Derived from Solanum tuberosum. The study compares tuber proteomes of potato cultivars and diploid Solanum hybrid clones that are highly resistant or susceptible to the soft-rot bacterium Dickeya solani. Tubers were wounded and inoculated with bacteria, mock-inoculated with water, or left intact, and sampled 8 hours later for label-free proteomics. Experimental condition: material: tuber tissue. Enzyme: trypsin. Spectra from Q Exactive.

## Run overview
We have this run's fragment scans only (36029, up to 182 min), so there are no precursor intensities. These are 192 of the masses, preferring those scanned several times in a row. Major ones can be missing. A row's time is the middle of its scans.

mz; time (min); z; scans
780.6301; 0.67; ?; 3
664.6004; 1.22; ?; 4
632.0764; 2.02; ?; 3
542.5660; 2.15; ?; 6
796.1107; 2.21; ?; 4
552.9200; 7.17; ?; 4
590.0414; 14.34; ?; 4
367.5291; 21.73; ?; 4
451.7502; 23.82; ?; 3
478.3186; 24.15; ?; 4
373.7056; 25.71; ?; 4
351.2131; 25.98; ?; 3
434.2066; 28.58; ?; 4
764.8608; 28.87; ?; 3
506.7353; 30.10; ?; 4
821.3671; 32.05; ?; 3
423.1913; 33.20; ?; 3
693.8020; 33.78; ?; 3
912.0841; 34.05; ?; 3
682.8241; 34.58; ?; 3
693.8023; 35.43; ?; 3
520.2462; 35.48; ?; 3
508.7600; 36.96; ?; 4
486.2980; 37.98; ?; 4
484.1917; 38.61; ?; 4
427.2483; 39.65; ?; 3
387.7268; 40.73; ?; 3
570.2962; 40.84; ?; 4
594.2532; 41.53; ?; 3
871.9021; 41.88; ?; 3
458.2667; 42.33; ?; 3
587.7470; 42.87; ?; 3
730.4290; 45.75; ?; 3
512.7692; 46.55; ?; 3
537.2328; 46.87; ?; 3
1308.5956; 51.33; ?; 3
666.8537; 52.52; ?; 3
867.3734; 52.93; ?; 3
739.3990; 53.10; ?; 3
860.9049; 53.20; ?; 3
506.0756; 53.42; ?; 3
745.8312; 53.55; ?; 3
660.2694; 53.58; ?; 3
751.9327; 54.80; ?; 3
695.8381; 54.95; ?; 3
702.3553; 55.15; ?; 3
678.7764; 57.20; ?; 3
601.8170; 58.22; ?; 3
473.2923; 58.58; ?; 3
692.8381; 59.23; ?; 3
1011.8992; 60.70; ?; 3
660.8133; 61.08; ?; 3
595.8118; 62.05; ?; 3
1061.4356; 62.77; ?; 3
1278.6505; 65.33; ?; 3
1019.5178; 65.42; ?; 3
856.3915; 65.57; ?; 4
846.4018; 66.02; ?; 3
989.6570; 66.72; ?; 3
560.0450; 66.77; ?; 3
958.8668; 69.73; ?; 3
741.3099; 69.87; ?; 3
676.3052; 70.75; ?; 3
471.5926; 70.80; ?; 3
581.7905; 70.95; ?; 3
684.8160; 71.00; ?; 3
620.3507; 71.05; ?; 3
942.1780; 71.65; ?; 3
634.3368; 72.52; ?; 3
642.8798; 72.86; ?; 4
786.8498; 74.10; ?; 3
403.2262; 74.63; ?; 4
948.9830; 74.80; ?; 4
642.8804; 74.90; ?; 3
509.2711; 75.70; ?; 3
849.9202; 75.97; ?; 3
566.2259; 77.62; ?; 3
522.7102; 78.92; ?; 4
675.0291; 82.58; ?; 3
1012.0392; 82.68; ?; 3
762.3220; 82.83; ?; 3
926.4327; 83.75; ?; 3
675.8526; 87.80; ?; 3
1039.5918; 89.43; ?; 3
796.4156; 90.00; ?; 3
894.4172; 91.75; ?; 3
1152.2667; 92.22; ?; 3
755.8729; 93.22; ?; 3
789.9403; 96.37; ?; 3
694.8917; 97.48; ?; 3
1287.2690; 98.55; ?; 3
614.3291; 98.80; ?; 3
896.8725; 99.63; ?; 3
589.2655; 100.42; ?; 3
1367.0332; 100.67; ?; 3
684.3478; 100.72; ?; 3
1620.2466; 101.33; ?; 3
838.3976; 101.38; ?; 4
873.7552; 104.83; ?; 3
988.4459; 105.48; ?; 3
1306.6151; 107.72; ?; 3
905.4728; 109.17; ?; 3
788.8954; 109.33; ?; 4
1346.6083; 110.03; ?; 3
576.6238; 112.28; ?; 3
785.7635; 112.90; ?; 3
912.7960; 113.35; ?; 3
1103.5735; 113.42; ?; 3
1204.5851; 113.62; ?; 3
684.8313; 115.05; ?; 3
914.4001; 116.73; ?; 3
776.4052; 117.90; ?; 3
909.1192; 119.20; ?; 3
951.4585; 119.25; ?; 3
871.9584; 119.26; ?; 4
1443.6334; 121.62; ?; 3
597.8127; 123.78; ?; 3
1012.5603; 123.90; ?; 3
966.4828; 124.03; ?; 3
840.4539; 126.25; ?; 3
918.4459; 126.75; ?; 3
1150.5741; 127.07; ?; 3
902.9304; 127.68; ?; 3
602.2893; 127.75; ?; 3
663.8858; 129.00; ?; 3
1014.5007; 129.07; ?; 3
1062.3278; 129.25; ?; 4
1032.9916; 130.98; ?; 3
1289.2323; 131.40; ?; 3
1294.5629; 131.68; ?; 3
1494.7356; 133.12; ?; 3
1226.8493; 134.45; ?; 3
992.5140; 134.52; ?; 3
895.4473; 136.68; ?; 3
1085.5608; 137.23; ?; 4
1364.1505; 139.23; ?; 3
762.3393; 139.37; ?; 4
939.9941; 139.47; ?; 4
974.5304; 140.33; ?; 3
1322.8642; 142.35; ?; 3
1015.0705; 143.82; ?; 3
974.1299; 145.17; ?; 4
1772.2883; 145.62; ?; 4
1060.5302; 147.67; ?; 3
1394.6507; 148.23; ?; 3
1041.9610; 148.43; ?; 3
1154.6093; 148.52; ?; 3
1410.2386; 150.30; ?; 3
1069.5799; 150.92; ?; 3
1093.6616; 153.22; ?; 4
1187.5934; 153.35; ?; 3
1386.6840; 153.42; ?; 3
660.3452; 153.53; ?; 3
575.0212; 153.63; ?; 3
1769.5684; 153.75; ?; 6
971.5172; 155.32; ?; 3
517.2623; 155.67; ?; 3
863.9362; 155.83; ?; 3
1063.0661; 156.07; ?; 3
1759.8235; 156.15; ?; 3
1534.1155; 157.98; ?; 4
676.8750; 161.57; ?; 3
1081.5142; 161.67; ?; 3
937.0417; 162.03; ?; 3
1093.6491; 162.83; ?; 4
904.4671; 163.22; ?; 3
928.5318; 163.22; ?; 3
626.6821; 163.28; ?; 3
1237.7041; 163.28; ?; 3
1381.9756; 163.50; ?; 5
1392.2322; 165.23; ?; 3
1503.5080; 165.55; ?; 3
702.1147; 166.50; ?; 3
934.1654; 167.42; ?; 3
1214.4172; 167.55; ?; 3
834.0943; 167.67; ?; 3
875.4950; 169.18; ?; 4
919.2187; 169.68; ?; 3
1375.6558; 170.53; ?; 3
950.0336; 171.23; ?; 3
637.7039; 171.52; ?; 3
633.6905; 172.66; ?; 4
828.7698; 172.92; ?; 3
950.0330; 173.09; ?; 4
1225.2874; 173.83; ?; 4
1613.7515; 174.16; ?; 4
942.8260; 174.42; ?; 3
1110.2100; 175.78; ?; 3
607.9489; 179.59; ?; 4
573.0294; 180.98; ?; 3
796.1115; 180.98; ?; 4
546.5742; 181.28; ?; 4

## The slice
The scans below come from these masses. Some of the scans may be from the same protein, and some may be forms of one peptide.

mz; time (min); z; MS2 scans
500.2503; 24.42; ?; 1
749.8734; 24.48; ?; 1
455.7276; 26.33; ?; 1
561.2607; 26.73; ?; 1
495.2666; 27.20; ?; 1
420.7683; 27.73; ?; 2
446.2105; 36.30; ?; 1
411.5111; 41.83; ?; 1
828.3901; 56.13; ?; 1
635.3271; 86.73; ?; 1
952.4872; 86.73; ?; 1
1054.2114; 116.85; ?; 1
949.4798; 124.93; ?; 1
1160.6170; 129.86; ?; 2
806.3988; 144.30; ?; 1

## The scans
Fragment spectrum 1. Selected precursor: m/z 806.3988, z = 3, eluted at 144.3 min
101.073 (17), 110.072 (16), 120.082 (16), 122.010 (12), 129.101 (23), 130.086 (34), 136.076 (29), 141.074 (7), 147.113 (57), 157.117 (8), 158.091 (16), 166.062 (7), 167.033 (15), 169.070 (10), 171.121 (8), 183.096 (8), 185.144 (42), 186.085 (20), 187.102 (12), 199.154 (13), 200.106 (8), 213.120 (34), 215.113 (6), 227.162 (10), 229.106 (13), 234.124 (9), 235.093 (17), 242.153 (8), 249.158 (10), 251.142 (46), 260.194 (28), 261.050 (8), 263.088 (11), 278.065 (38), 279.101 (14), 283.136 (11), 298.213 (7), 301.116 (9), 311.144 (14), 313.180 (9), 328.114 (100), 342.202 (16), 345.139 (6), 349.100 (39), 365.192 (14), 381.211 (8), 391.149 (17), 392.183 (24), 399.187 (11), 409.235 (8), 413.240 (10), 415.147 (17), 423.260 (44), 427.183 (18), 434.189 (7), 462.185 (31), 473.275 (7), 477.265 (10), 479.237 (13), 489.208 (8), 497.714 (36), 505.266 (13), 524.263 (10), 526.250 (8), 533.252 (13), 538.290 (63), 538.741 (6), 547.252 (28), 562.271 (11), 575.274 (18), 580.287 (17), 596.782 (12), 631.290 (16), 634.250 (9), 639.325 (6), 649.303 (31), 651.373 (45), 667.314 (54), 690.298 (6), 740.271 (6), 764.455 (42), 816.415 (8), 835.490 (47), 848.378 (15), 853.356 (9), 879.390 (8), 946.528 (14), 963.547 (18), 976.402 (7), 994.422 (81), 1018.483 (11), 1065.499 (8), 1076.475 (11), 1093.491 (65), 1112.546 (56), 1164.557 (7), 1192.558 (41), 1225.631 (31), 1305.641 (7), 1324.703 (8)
Annotated peaks:
328.114  int PDD
994.422  b9
1093.491  b10
538.290  y4
147.113  y1
1112.546  y9
667.314  b6
835.490  y7
651.373  y5
423.260  y3
764.455  y6
1192.558  b11
349.100  int C[Methylthio]QA
497.714  b9²⁺
130.086  y1-NH3
462.185  int IC[Methylthio]QA
649.303  b6-H2O
1225.631  y10
136.076  immonium Y
260.194  y2
547.252  b10²⁺
392.183  int IDY
129.101  y1-H2O
963.547  y8
427.183  int PDDV
580.287  b5
415.147  int SPDD
235.093  int IC[Methylthio]-CO
391.149  int IC[Methylthio]Q
342.202  int LID
110.072  immonium H
365.192  b3
946.528  y8-NH3
505.266  int LIDY
479.237  b4
596.782  b11²⁺
263.088  int IC[Methylthio]
562.271  b5-H2O
1018.483  y18-NH3²⁺
413.240  int ALID
879.390  b8
1065.499  a10
526.250  int PDDVV
1324.703  y11
976.402  b9-H2O
298.213  int ALI
1164.557  a11
473.275  y8-H2O²⁺
1305.641  b12
Peptide matches:
1. LHNNTSPDDVVIC[Methylthio]QALIDYIK	99%
Source protein: Alpha-glucan water dikinase, chloroplastic (R1, Q9AWA5)

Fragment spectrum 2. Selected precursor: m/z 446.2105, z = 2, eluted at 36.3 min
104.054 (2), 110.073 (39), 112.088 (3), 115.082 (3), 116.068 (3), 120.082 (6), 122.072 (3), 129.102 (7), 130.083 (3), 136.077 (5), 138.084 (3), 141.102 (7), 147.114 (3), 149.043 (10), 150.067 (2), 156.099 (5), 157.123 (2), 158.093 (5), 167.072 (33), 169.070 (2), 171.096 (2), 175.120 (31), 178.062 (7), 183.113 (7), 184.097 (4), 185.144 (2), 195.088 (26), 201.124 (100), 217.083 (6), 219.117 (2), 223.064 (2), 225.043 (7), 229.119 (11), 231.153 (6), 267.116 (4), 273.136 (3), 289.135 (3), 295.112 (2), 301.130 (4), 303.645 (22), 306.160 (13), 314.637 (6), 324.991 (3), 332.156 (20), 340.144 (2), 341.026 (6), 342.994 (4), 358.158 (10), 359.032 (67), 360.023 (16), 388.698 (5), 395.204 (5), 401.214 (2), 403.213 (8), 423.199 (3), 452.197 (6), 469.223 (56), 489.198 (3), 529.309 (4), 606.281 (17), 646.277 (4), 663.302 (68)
Annotated peaks:
201.124  a2
663.302  y5
469.223  y3
110.073  immonium H
175.120  y1
195.088  int GH
303.645  y4²⁺
332.156  y5²⁺
606.281  y4
306.160  y2
229.119  b2
452.197  y3-NH3
158.093  y1-NH3
136.077  immonium Y
395.204  a4
388.698  y6²⁺
301.130  int HY
646.277  y5-NH3
267.116  int YM-CO
423.199  b4
112.088  immonium R-NH3
289.135  y2-NH3
273.136  int HY-CO
295.112  int YM
104.054  immonium M
Peptide matches:
1. DLGHYMR	99%
Source protein: Alpha-glucan water dikinase, chloroplastic (R1, Q9AWA5)

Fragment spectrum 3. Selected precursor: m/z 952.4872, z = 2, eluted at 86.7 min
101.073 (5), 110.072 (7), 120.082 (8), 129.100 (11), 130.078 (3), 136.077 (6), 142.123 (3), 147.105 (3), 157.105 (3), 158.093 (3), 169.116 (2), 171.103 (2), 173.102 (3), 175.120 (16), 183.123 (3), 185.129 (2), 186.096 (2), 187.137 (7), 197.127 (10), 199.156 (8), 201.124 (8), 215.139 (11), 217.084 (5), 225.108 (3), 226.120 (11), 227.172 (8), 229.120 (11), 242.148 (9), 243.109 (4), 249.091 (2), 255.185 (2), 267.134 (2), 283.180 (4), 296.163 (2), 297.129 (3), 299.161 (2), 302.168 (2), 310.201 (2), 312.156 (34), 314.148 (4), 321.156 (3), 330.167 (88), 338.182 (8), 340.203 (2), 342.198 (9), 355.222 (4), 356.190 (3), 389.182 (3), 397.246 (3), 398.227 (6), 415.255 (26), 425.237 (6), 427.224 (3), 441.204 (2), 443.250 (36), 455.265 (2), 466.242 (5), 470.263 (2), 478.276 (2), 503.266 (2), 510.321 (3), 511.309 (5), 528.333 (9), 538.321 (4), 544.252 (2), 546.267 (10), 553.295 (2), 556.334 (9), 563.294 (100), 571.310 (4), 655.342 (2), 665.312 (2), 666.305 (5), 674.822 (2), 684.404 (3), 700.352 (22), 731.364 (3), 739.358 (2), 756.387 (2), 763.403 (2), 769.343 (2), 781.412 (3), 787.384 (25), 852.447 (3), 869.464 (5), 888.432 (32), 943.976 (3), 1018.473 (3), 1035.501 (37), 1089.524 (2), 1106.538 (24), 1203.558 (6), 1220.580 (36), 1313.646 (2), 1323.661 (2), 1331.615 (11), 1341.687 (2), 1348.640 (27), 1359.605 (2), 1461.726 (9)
Annotated peaks:
563.294  y4
330.167  b3
1035.501  y8
443.250  b4
1220.580  y10
312.156  b3-H2O
888.432  y7
1348.640  y11
415.255  a4
787.384  y6
1106.538  y9
700.352  y5
175.120  y1
226.120  int PQ
229.120  int DL
215.139  b2
1331.615  y11-NH3
197.127  b2-H2O
546.267  y4-NH3
242.148  int LQ
1461.726  y12
556.334  b5
338.182  y2
201.124  int DL-CO
120.082  immonium F
110.072  immonium H
425.237  b4-H2O
136.077  immonium Y
1203.558  y10-NH3
217.084  int TD
466.242  y3
666.305  y11-NH3²⁺
243.109  int QN
314.148  int QNA
538.321  b5-H2O
943.976  precursor-NH3²⁺
852.447  b8-NH3
781.412  b7-NH3
731.364  y12²⁺
158.093  y1-NH3
1018.473  y8-NH3
356.190  int LQN
389.182  int PQY
321.156  y2-NH3
302.168  a3
674.822  y11²⁺
470.263  int DLLQ
1323.661  b12-H2O
1341.687  b12
Peptide matches:
1. LTDLLQNAFTSHPQYR	99%
Source protein: Alpha-glucan water dikinase, chloroplastic (R1, Q9AWA5)

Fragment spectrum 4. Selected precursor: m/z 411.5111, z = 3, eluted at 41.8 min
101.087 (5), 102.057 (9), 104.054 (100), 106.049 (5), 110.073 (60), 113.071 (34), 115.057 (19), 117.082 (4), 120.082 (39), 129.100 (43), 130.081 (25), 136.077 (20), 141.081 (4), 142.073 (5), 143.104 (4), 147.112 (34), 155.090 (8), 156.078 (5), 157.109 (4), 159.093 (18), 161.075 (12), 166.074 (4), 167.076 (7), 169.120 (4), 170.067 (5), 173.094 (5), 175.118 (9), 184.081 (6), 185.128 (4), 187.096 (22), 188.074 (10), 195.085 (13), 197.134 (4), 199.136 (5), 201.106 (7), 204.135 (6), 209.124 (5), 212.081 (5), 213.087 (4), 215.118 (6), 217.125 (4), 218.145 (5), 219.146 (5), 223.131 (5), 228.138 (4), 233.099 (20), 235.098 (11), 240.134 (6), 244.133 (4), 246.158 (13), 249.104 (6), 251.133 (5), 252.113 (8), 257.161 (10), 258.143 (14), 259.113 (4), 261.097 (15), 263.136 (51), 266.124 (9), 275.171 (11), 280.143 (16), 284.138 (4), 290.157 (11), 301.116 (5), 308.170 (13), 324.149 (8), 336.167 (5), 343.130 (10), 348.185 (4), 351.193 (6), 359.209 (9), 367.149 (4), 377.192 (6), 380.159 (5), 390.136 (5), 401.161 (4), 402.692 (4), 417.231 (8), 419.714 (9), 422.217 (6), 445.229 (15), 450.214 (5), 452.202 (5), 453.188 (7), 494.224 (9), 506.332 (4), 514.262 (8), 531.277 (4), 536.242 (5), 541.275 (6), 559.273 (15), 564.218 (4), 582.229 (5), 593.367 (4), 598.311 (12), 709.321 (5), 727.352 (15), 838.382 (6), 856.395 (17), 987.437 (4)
Annotated peaks:
104.054  immonium M
110.073  immonium H
147.112  y1
159.093  immonium W
856.395  y6
727.352  y5
258.143  y2-NH3
598.311  y4
275.171  y2
257.161  y2-H2O
494.224  y7²⁺
453.188  int EWH
838.382  y6-H2O
452.202  int WHQ
390.136  int MEE
582.229  int EEWH
987.437  y7
Peptide matches:
1. GGMMEEWHQK	99%
Source protein: Alpha-glucan water dikinase, chloroplastic (R1, Q9AWA5) (or a close relative)

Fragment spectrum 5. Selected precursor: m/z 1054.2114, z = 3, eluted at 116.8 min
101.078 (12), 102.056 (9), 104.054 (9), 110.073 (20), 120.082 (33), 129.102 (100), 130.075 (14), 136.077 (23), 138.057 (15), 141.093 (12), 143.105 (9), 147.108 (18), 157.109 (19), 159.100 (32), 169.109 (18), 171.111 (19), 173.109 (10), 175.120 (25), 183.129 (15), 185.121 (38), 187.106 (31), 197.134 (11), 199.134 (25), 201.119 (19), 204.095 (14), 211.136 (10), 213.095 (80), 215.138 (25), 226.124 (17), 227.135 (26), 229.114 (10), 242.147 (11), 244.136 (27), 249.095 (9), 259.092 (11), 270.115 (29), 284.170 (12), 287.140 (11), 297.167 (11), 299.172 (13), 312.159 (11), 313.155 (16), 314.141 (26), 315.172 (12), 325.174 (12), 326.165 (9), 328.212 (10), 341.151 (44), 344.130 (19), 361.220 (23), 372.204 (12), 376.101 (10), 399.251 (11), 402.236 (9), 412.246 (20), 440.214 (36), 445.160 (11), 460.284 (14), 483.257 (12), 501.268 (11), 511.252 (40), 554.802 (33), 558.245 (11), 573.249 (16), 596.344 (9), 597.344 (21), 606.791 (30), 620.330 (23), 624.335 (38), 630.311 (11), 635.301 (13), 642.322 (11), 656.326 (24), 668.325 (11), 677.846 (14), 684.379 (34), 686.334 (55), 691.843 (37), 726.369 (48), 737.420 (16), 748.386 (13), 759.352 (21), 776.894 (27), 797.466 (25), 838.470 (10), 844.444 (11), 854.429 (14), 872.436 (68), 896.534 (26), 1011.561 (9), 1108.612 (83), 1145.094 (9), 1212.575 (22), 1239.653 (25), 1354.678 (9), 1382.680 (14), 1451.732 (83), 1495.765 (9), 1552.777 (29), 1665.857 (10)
Annotated peaks:
1451.732  y13
1108.612  y10
872.436  b8
726.369  y13²⁺
511.252  int PDGAVA
691.843  b14²⁺
440.214  int PDGAV
684.379  y6
187.106  b2
606.791  b12²⁺
1552.777  y14
776.894  y14²⁺
896.534  y8
215.138  int IT
1239.653  y11
797.466  y7
175.120  y1
656.326  b13²⁺
361.220  y3
620.330  y11²⁺
1212.575  b12
597.344  y5
759.352  b7
110.073  immonium H
157.109  y1-H2O
344.130  int PDM
854.429  b8-H2O
460.284  y4
1382.680  b14
677.846  y12²⁺
299.172  int GAVA
748.386  b15²⁺
483.257  b5-H2O
259.092  int EE
445.160  int GEEE
501.268  b5
630.311  b6
844.444  a8
1665.857  y15
1011.561  y9
1354.678  y12
102.056  immonium E
104.054  immonium M
1495.765  b15
1145.094  y22²⁺
Peptide matches:
1. SVKGEEEIPDGAVALITPDMPDVLSHVSVR	99%
Source protein: Alpha-glucan water dikinase, chloroplastic (R1, Q9AWA5)

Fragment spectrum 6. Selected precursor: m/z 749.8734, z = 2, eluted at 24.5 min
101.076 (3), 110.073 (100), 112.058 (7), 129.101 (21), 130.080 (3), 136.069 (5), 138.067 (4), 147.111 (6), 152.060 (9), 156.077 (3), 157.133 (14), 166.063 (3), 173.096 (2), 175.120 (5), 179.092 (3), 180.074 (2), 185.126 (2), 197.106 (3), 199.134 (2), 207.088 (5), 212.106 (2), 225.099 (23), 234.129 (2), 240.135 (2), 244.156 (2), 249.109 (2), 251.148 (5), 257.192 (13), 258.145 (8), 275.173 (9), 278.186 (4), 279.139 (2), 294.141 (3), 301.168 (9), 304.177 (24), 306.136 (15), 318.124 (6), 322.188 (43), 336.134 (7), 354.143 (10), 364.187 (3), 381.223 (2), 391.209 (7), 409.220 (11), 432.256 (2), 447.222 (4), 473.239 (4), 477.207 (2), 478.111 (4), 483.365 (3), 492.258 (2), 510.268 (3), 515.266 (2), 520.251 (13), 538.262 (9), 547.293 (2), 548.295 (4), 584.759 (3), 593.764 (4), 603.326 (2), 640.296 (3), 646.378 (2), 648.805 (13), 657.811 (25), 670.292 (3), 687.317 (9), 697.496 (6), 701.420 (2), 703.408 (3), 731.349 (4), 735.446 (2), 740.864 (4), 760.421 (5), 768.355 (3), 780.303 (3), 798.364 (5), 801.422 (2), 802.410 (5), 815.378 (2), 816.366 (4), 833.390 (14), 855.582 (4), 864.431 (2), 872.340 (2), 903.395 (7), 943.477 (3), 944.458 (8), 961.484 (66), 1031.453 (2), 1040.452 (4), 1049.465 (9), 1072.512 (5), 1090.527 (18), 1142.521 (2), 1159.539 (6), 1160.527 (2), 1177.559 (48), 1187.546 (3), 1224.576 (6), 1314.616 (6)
Annotated peaks:
110.073  immonium H
961.484  y8
1177.559  y10
322.188  b3
657.811  y11²⁺
304.177  b3-H2O
225.099  int HS
129.101  y1-H2O
1090.527  y9
157.133  a2
648.805  y11-H2O²⁺
520.251  b5-H2O
409.220  b4
354.143  int HSE
687.317  int PNFRGD
538.262  b5
275.173  y2
258.145  y2-NH3
944.458  y8-NH3
391.209  b4-H2O
1224.576  b11
147.111  y1
1314.616  y11
1159.539  y10-H2O
1072.512  y9-H2O
207.088  int HS-H2O
251.148  int IH
731.349  b7-H2O
740.864  precursor-H2O²⁺
447.222  y4
510.268  a5
943.477  y8-H2O
185.126  b2
864.431  y7
1160.527  y10-NH3
603.326  y5
381.223  a4
Peptide matches:
1. AIHSEPNFRGDQK	99%
Source protein: Alpha-glucan water dikinase, chloroplastic (R1, Q9AWA5)

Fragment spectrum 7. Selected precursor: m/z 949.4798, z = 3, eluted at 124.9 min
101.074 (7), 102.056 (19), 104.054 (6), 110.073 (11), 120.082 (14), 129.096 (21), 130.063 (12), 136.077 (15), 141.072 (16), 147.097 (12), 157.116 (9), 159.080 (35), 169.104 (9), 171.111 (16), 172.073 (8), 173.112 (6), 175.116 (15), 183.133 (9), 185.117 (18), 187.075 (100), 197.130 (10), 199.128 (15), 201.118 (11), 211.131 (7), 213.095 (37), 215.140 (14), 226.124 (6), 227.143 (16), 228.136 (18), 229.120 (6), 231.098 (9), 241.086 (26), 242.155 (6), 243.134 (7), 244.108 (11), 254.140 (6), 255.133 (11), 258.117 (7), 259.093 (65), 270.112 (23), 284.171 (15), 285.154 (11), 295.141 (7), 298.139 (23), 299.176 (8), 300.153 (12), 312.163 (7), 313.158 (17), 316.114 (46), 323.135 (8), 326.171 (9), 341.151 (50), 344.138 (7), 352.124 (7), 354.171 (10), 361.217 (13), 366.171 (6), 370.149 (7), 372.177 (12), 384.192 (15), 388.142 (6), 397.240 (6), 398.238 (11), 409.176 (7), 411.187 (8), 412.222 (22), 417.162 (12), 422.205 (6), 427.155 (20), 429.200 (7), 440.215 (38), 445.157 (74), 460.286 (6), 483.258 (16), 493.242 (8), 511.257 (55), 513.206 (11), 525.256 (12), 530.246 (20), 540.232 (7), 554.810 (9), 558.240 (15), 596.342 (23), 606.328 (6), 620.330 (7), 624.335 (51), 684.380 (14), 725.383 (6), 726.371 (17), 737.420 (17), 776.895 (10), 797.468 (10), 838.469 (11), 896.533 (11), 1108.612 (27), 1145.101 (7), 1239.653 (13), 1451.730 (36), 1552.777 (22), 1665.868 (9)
Compared with scan 5, this peptide measures about 314.19 Da lighter. The peaks in common include that scan's y11, y11²⁺, y13, y13²⁺, y14, y14²⁺, y15 and y22²⁺. Moved by the same mass: scan 5's b6 to 316.114 (b3 here), b7 to 445.157 (b4 here), b8 to 558.240 (b5 here).
Annotated peaks:
445.157  b4
316.114  b3
440.215  int PDGAV
1451.730  y13
1108.612  y10
1552.777  y14
530.246  a5
102.056  immonium E
228.136  int GAV
726.371  y13²⁺
558.240  b5
684.380  y6
1239.653  y11
361.217  y3
372.177  int EEI
417.162  a4
896.533  y8
110.073  immonium H
776.895  y14²⁺
797.468  y7
1665.868  y15
326.171  int IPD
554.810  y10²⁺
299.176  y5²⁺
540.232  b5-H2O
620.330  y11²⁺
1145.101  y22²⁺
104.054  immonium M
460.286  y4
Peptide matches:
1. GEEEIPDGAVALITPDMPDVLSHVSVR	99%
Source protein: Alpha-glucan water dikinase, chloroplastic (R1, Q9AWA5)

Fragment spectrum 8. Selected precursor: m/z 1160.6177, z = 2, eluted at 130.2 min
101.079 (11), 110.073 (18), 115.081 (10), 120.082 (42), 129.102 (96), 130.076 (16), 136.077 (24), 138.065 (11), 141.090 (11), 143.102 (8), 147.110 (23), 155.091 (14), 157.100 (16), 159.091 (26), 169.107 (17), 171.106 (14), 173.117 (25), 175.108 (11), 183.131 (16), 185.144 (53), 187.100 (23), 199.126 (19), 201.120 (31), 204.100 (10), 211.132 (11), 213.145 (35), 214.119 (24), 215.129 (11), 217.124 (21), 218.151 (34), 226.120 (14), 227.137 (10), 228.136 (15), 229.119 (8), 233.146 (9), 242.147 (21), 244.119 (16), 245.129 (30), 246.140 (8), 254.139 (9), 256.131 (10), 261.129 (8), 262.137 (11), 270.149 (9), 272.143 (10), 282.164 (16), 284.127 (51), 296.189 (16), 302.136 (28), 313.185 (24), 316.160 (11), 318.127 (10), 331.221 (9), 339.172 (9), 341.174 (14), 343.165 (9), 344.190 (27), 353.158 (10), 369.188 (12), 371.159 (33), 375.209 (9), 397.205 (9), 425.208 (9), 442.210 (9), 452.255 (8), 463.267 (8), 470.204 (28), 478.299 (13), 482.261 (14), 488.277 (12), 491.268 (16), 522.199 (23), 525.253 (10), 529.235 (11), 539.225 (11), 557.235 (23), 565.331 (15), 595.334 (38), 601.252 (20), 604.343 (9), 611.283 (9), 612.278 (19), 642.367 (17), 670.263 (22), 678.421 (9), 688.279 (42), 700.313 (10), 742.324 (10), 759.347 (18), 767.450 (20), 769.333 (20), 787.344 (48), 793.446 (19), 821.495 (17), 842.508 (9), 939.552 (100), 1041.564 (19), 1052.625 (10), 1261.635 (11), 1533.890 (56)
Annotated peaks:
939.552  y9
129.102  y1-H2O
1533.890  y15
787.344  b7
688.279  b6
371.159  b4
470.204  int PGEW
159.091  immonium W
214.119  a3
147.110  y1
557.235  b5
670.263  b6-H2O
767.450  y15²⁺
769.333  b7-H2O
759.347  a7
565.331  int PPGSII
482.261  int PPSSI
539.225  b5-H2O
262.137  y2
1052.625  y10
700.313  int PGEWMV
842.508  y8
Peptide matches:
1. SPGEWMVPPSSILPPGSIILDK	90%
Source protein: Alpha-glucan water dikinase, chloroplastic (R1, Q9AWA5)

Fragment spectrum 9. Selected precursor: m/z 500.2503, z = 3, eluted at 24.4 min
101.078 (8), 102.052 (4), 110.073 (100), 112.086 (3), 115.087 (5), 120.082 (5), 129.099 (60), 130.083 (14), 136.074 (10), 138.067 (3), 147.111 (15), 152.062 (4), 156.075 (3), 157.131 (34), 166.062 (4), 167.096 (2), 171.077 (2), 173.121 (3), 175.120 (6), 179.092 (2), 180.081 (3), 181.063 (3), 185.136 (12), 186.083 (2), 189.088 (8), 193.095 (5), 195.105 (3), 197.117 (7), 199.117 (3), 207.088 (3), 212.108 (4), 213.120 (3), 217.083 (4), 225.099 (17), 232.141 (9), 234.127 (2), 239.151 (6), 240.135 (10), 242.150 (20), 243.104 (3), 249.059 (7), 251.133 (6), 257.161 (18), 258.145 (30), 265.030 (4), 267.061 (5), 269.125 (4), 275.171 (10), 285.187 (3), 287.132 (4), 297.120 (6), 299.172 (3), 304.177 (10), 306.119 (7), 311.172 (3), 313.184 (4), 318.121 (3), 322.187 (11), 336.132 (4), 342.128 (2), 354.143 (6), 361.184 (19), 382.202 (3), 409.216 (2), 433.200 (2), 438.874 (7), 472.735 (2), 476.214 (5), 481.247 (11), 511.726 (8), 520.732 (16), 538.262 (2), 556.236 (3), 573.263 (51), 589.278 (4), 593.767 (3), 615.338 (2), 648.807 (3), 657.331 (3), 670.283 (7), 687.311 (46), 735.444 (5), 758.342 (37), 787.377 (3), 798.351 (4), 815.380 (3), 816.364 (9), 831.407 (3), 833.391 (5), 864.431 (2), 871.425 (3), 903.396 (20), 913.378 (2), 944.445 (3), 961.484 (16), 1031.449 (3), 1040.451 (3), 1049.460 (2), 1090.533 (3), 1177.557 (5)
Same neutral mass as scan 6, at another charge and at about the same time. Shared peaks include that scan's b4, b5, y1, y2, y7, y8, y9 and y10.
Annotated peaks:
110.073  immonium H
157.131  a2
258.145  y2-NH3
257.161  y2-H2O
961.484  y8
147.111  y1
322.187  b3
481.247  y8²⁺
304.177  b3-H2O
275.171  y2
438.874  y11³⁺
354.143  int HSE
120.082  immonium F
1177.557  y10
336.132  int HSE-H2O
589.278  y10²⁺
944.445  y8-NH3
112.086  immonium R-NH3
648.807  y11-H2O²⁺
1090.533  y9
864.431  y7
409.216  b4
472.735  y8-NH3²⁺
538.262  b5
Peptide matches:
1. AIHSEPNFRGDQK	99%
Source protein: Alpha-glucan water dikinase, chloroplastic (R1, Q9AWA5)

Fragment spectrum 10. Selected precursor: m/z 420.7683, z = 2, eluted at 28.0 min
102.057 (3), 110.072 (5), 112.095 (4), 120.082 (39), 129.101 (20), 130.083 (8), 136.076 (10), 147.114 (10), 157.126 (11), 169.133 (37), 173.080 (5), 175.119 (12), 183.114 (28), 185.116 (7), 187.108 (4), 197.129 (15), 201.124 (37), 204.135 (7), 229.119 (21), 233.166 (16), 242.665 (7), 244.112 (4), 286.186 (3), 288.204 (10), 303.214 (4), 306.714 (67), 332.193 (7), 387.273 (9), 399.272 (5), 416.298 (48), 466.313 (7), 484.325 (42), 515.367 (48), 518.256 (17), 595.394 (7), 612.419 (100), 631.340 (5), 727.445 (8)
Annotated peaks:
612.419  y5
306.714  y5²⁺
515.367  y4
416.298  y3
169.133  int PV-CO
201.124  a2
229.119  b2
129.101  y1-H2O
197.129  int PV
147.114  y1
727.445  y6
466.313  int PVLR
595.394  y5-NH3
399.272  y3-NH3
303.214  y2
286.186  y2-NH3
Peptide matches:
1. LDPVLRK	98%
Source protein: Alpha-glucan water dikinase, chloroplastic (R1, Q9AWA5)

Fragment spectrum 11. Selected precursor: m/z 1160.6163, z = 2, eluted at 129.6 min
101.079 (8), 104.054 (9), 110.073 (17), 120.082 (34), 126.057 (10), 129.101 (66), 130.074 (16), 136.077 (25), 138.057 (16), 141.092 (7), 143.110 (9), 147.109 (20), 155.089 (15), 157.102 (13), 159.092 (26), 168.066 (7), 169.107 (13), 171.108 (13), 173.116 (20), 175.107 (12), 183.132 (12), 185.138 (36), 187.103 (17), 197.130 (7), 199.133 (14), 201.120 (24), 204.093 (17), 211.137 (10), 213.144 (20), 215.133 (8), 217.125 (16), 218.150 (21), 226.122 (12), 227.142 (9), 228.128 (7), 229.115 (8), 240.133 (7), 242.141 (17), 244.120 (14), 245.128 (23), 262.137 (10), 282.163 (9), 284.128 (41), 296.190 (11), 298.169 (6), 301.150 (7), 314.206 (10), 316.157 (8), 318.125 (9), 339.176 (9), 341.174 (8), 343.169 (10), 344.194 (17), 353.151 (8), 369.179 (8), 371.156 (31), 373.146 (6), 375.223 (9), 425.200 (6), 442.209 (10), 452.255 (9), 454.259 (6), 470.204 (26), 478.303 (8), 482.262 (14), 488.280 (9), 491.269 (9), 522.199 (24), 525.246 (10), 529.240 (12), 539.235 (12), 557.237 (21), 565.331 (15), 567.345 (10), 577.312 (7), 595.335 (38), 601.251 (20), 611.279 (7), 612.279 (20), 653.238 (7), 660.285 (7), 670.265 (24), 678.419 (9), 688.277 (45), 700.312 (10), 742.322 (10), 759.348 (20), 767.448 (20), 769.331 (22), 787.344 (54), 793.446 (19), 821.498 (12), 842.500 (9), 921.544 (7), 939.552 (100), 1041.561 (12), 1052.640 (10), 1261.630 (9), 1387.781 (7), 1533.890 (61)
Same precursor as scan 8. Recurring here: scan 8's b6, b7, y2, y8, y9, y10, y15 and y15²⁺.
Annotated peaks:
939.552  y9
129.101  y1-H2O
1533.890  y15
787.344  b7
688.277  b6
371.156  b4
470.204  int PGEW
159.092  immonium W
670.265  b6-H2O
769.331  b7-H2O
557.237  b5
759.348  a7
767.448  y15²⁺
565.331  int PPGSII
482.262  int PPSSI
529.240  a5
700.312  int PGEWMV
262.137  y2
1052.640  y10
314.206  int SIL
375.223  y3
104.054  immonium M
842.500  y8
369.179  int PPSS
660.285  a6
921.544  y9-H2O
Peptide matches:
1. SPGEWMVPPSSILPPGSIILDK	90%
Source protein: Alpha-glucan water dikinase, chloroplastic (R1, Q9AWA5)

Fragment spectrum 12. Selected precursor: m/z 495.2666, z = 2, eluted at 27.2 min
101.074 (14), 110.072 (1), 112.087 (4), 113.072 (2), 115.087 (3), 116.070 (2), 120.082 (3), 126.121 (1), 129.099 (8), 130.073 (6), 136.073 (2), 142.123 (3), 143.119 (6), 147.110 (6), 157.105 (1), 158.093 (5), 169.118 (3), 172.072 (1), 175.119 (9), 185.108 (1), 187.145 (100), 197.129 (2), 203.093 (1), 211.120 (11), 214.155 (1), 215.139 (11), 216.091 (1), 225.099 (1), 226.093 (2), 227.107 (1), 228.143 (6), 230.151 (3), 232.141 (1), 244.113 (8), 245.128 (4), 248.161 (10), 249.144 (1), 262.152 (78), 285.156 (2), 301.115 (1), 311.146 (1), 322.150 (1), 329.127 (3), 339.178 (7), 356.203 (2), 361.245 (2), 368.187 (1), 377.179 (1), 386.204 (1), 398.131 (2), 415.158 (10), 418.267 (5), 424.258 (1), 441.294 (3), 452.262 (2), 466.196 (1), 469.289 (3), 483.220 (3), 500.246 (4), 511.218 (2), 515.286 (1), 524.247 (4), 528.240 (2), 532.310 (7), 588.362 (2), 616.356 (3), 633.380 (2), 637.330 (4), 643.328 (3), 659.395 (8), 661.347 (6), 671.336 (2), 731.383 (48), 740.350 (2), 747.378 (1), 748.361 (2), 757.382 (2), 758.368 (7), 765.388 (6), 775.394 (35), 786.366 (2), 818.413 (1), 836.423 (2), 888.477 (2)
Annotated peaks:
187.145  a2
775.394  y7
215.139  b2
248.161  y2
415.158  int NENG
532.310  y5
758.368  y7-NH3
661.347  y6
418.267  y4
230.151  y2-H2O
888.477  y8
757.382  y7-H2O
197.129  b2-H2O
285.156  int NGI
361.245  y3
301.115  int ENG
515.286  y5-NH3
386.204  int NGIT
Peptide matches:
1. TLNENGITK	99%
Source protein: Alpha-glucan water dikinase, chloroplastic (R1, Q9AWA5)

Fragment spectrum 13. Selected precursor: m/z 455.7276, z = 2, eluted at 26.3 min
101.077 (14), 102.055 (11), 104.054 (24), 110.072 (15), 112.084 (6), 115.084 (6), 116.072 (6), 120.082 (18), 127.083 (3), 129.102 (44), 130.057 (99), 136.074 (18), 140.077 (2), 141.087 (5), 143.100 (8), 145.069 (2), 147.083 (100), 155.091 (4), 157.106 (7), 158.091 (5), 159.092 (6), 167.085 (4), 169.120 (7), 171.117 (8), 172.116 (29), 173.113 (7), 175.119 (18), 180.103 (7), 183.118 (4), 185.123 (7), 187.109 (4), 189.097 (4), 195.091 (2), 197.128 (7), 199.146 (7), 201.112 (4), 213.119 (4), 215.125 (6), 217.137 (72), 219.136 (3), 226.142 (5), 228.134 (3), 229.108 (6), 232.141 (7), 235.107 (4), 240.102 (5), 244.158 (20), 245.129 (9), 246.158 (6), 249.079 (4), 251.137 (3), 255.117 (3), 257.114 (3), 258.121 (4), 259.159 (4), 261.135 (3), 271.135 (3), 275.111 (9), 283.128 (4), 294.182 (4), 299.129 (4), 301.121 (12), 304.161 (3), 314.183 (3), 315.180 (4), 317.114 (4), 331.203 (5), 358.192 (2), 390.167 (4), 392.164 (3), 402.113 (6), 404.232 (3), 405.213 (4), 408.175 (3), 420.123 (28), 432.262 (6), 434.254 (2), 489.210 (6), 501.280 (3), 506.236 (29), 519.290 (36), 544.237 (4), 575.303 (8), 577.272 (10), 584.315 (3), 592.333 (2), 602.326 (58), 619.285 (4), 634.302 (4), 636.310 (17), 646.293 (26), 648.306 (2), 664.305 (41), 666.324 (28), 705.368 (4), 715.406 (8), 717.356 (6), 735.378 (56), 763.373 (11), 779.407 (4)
Annotated peaks:
217.137  a2
602.326  y6-CH4SO
519.290  y5
666.324  y6
104.054  immonium M
175.119  y1
245.129  b2
715.406  y7-CH4SO
232.141  y2
157.106  y1-H2O
432.262  y4
331.203  y3
158.091  y1-NH3
779.407  y7
501.280  y5-H2O
314.183  y3-NH3
392.164  b3
648.306  y6-H2O
Peptide matches:
1. MIM[Oxidation]STVGR	99%
Source protein: Alpha-glucan water dikinase, chloroplastic (R1, Q9AWA5)

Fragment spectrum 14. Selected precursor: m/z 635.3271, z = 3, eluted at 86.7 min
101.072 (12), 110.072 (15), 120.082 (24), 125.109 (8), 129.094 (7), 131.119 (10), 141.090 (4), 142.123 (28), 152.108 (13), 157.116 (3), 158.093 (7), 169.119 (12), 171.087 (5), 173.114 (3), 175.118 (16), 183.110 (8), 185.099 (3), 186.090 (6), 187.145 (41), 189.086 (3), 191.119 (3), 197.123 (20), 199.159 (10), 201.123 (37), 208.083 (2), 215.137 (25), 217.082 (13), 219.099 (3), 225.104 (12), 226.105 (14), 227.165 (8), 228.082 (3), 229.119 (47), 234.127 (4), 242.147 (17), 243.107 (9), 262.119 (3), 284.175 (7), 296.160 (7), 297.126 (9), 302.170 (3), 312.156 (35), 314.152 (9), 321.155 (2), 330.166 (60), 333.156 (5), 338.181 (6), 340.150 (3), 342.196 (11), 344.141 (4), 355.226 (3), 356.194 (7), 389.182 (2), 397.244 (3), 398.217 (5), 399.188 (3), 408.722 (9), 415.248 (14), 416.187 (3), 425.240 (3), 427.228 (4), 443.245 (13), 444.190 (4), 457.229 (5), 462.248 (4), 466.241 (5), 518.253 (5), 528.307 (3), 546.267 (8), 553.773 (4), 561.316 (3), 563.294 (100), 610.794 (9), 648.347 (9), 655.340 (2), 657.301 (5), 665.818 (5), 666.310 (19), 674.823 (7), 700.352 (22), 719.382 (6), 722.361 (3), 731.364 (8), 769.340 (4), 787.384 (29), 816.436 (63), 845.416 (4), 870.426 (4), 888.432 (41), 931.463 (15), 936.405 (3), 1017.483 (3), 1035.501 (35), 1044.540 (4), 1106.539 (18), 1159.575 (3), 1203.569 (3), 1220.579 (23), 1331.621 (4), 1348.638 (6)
Same neutral mass as scan 3, in a different charge state and at about the same time. Recurring here: that scan's y6, y7, y8, y9, y10, y11, y11²⁺ and y12²⁺.
Annotated peaks:
563.294  y4
330.166  b3
229.119  int DL
888.432  y7
187.145  a2
201.123  int DL-CO
312.156  b3-H2O
1035.501  y8
787.384  y6
215.137  b2
120.082  immonium F
1220.579  y10
700.352  y5
666.310  y11-NH3²⁺
1106.539  y9
175.118  y1
110.072  immonium H
443.245  b4
217.082  int TD
101.072  immonium Q
243.107  int QN
610.794  y10²⁺
546.267  y4-NH3
731.364  y12²⁺
158.093  y1-NH3
674.823  y11²⁺
356.194  int LQN
1348.638  y11
338.181  y2
466.241  y3
518.253  y8²⁺
665.818  y11-H2O²⁺
333.156  int NAF
845.416  y14²⁺
427.228  int LQNA
553.773  y9²⁺
870.426  y7-H2O
1331.621  y11-NH3
189.086  int TS
302.170  a3
722.361  y12-H2O²⁺
1017.483  y8-H2O
425.240  b4-H2O
321.155  y2-NH3
389.182  int PQY
Peptide matches:
1. LTDLLQNAFTSHPQYR	99%
Source protein: Alpha-glucan water dikinase, chloroplastic (R1, Q9AWA5)

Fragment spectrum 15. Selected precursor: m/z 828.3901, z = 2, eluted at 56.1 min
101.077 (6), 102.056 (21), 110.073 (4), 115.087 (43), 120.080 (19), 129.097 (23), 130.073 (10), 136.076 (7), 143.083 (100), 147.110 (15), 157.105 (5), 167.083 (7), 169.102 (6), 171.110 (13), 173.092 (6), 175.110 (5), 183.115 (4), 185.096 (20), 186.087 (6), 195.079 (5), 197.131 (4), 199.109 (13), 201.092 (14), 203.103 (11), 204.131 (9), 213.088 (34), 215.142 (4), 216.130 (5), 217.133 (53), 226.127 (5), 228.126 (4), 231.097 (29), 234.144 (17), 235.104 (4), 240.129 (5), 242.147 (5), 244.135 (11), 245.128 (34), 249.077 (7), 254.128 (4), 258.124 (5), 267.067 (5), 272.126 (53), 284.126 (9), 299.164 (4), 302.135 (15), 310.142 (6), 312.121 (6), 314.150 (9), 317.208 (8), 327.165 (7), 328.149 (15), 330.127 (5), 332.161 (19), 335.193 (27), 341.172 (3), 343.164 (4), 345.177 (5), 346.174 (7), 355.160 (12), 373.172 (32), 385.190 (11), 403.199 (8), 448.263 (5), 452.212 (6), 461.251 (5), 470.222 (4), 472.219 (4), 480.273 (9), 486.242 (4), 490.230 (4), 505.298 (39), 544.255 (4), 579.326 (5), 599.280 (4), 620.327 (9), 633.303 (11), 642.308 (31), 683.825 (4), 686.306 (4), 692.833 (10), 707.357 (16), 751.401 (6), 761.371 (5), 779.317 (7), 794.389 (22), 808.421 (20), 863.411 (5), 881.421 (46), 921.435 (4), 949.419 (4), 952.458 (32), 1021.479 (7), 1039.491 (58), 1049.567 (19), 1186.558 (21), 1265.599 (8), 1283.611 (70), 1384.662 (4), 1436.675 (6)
Annotated peaks:
143.083  b2
1283.611  y13
1039.491  y11
217.133  int PF-CO
272.126  b3
881.421  y9
115.087  a2
505.298  y5
213.088  int ET-H2O
245.128  int PF
952.458  y10
373.172  b4
642.308  y13²⁺
231.097  int ET
335.193  y3
794.389  y8
1186.558  y12
102.056  immonium E
332.161  int PFS
120.080  immonium F
234.144  y2
707.357  y7
302.135  int AET
328.149  int ETP
199.109  int TP
355.160  b4-H2O
203.103  int ET-CO
633.303  y13-H2O²⁺
692.833  y14²⁺
620.327  y6
314.150  int PFS-H2O
284.126  int AET-H2O
1265.599  y13-H2O
403.199  int PFSA
1021.479  y11-H2O
346.174  int TPF
310.142  int ETP-H2O
452.212  b5-H2O
345.177  a4
863.411  y9-H2O
490.230  int PFSAS
1384.662  y14
949.419  b10
683.825  y14-H2O²⁺
599.280  b6-H2O
921.435  a10
470.222  b5
Peptide matches:
1. AAETPFSASSSDGLTSK	99%
Source protein: Alpha-glucan water dikinase, chloroplastic (R1, Q9AWA5)

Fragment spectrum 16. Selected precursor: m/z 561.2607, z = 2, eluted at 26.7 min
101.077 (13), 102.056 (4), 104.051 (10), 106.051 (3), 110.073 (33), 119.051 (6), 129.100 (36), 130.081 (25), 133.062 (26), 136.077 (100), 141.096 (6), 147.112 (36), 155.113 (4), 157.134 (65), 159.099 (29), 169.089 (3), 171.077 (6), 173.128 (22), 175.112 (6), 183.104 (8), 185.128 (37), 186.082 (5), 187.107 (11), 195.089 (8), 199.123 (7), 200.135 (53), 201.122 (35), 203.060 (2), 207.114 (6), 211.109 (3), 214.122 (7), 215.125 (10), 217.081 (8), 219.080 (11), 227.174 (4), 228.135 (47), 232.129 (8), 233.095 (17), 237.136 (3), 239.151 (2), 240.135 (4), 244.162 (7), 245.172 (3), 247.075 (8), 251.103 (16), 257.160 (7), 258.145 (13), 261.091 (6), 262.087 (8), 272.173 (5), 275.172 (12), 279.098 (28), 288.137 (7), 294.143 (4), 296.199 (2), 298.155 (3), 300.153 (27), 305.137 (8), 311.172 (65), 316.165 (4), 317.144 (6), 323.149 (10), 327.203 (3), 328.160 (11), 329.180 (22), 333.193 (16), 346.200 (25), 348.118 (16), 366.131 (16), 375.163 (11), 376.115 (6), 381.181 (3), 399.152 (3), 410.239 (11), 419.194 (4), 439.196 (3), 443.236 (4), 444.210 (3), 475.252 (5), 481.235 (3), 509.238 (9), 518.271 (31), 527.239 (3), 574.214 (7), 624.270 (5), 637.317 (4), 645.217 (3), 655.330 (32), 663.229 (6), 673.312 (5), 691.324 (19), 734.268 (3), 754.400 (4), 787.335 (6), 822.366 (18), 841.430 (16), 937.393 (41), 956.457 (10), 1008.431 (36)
Annotated peaks:
157.134  a2
937.393  y8
185.128  b2
147.112  y1
1008.431  y9
300.153  b3
329.180  y3-NH3
691.324  y6
822.366  y7
258.145  y2-NH3
275.172  y2
104.051  immonium M
257.160  y2-H2O
376.115  int DME
475.252  y4
673.312  y6-H2O
102.056  immonium E
Peptide matches:
1. IADMESEAQK	99%
Source protein: Alpha-glucan water dikinase, chloroplastic (R1, Q9AWA5)

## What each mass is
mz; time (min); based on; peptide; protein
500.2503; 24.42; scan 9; AIHSEPNFRGDQK; R1
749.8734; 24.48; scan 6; AIHSEPNFRGDQK; R1
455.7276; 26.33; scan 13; MIM[Oxidation]STVGR; R1
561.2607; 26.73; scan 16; IADMESEAQK; R1
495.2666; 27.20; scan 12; TLNENGITK; R1
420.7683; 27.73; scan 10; LDPVLRK; R1
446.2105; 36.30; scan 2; DLGHYMR; R1
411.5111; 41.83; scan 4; GGMMEEWHQK; R1 (or a close relative)
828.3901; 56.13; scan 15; AAETPFSASSSDGLTSK; R1
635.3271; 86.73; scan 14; LTDLLQNAFTSHPQYR; R1
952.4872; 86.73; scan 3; LTDLLQNAFTSHPQYR; R1
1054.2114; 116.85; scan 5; SVKGEEEIPDGAVALITPDMPDVLSHVSVR; R1
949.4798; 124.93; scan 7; GEEEIPDGAVALITPDMPDVLSHVSVR; R1
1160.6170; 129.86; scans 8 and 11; SPGEWMVPPSSILPPGSIILDK; R1
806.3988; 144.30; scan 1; LHNNTSPDDVVIC[Methylthio]QALIDYIK; R1

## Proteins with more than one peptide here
- Scans 1, 2, 3, 4, 5, 6, 7, 8, 9, 10, 11, 12, 13, 14, 15 and 16: 13 peptides of Alpha-glucan water dikinase, chloroplastic (R1, Q9AWA5). These scans cover residues 465-503, 566-575, 634-649, 654-661, 686-716, 727-735, 744-756, 762-768, 995-1001 and 1044-1073 of its 1464 residues. 1 of the peptides could also come from a close relative.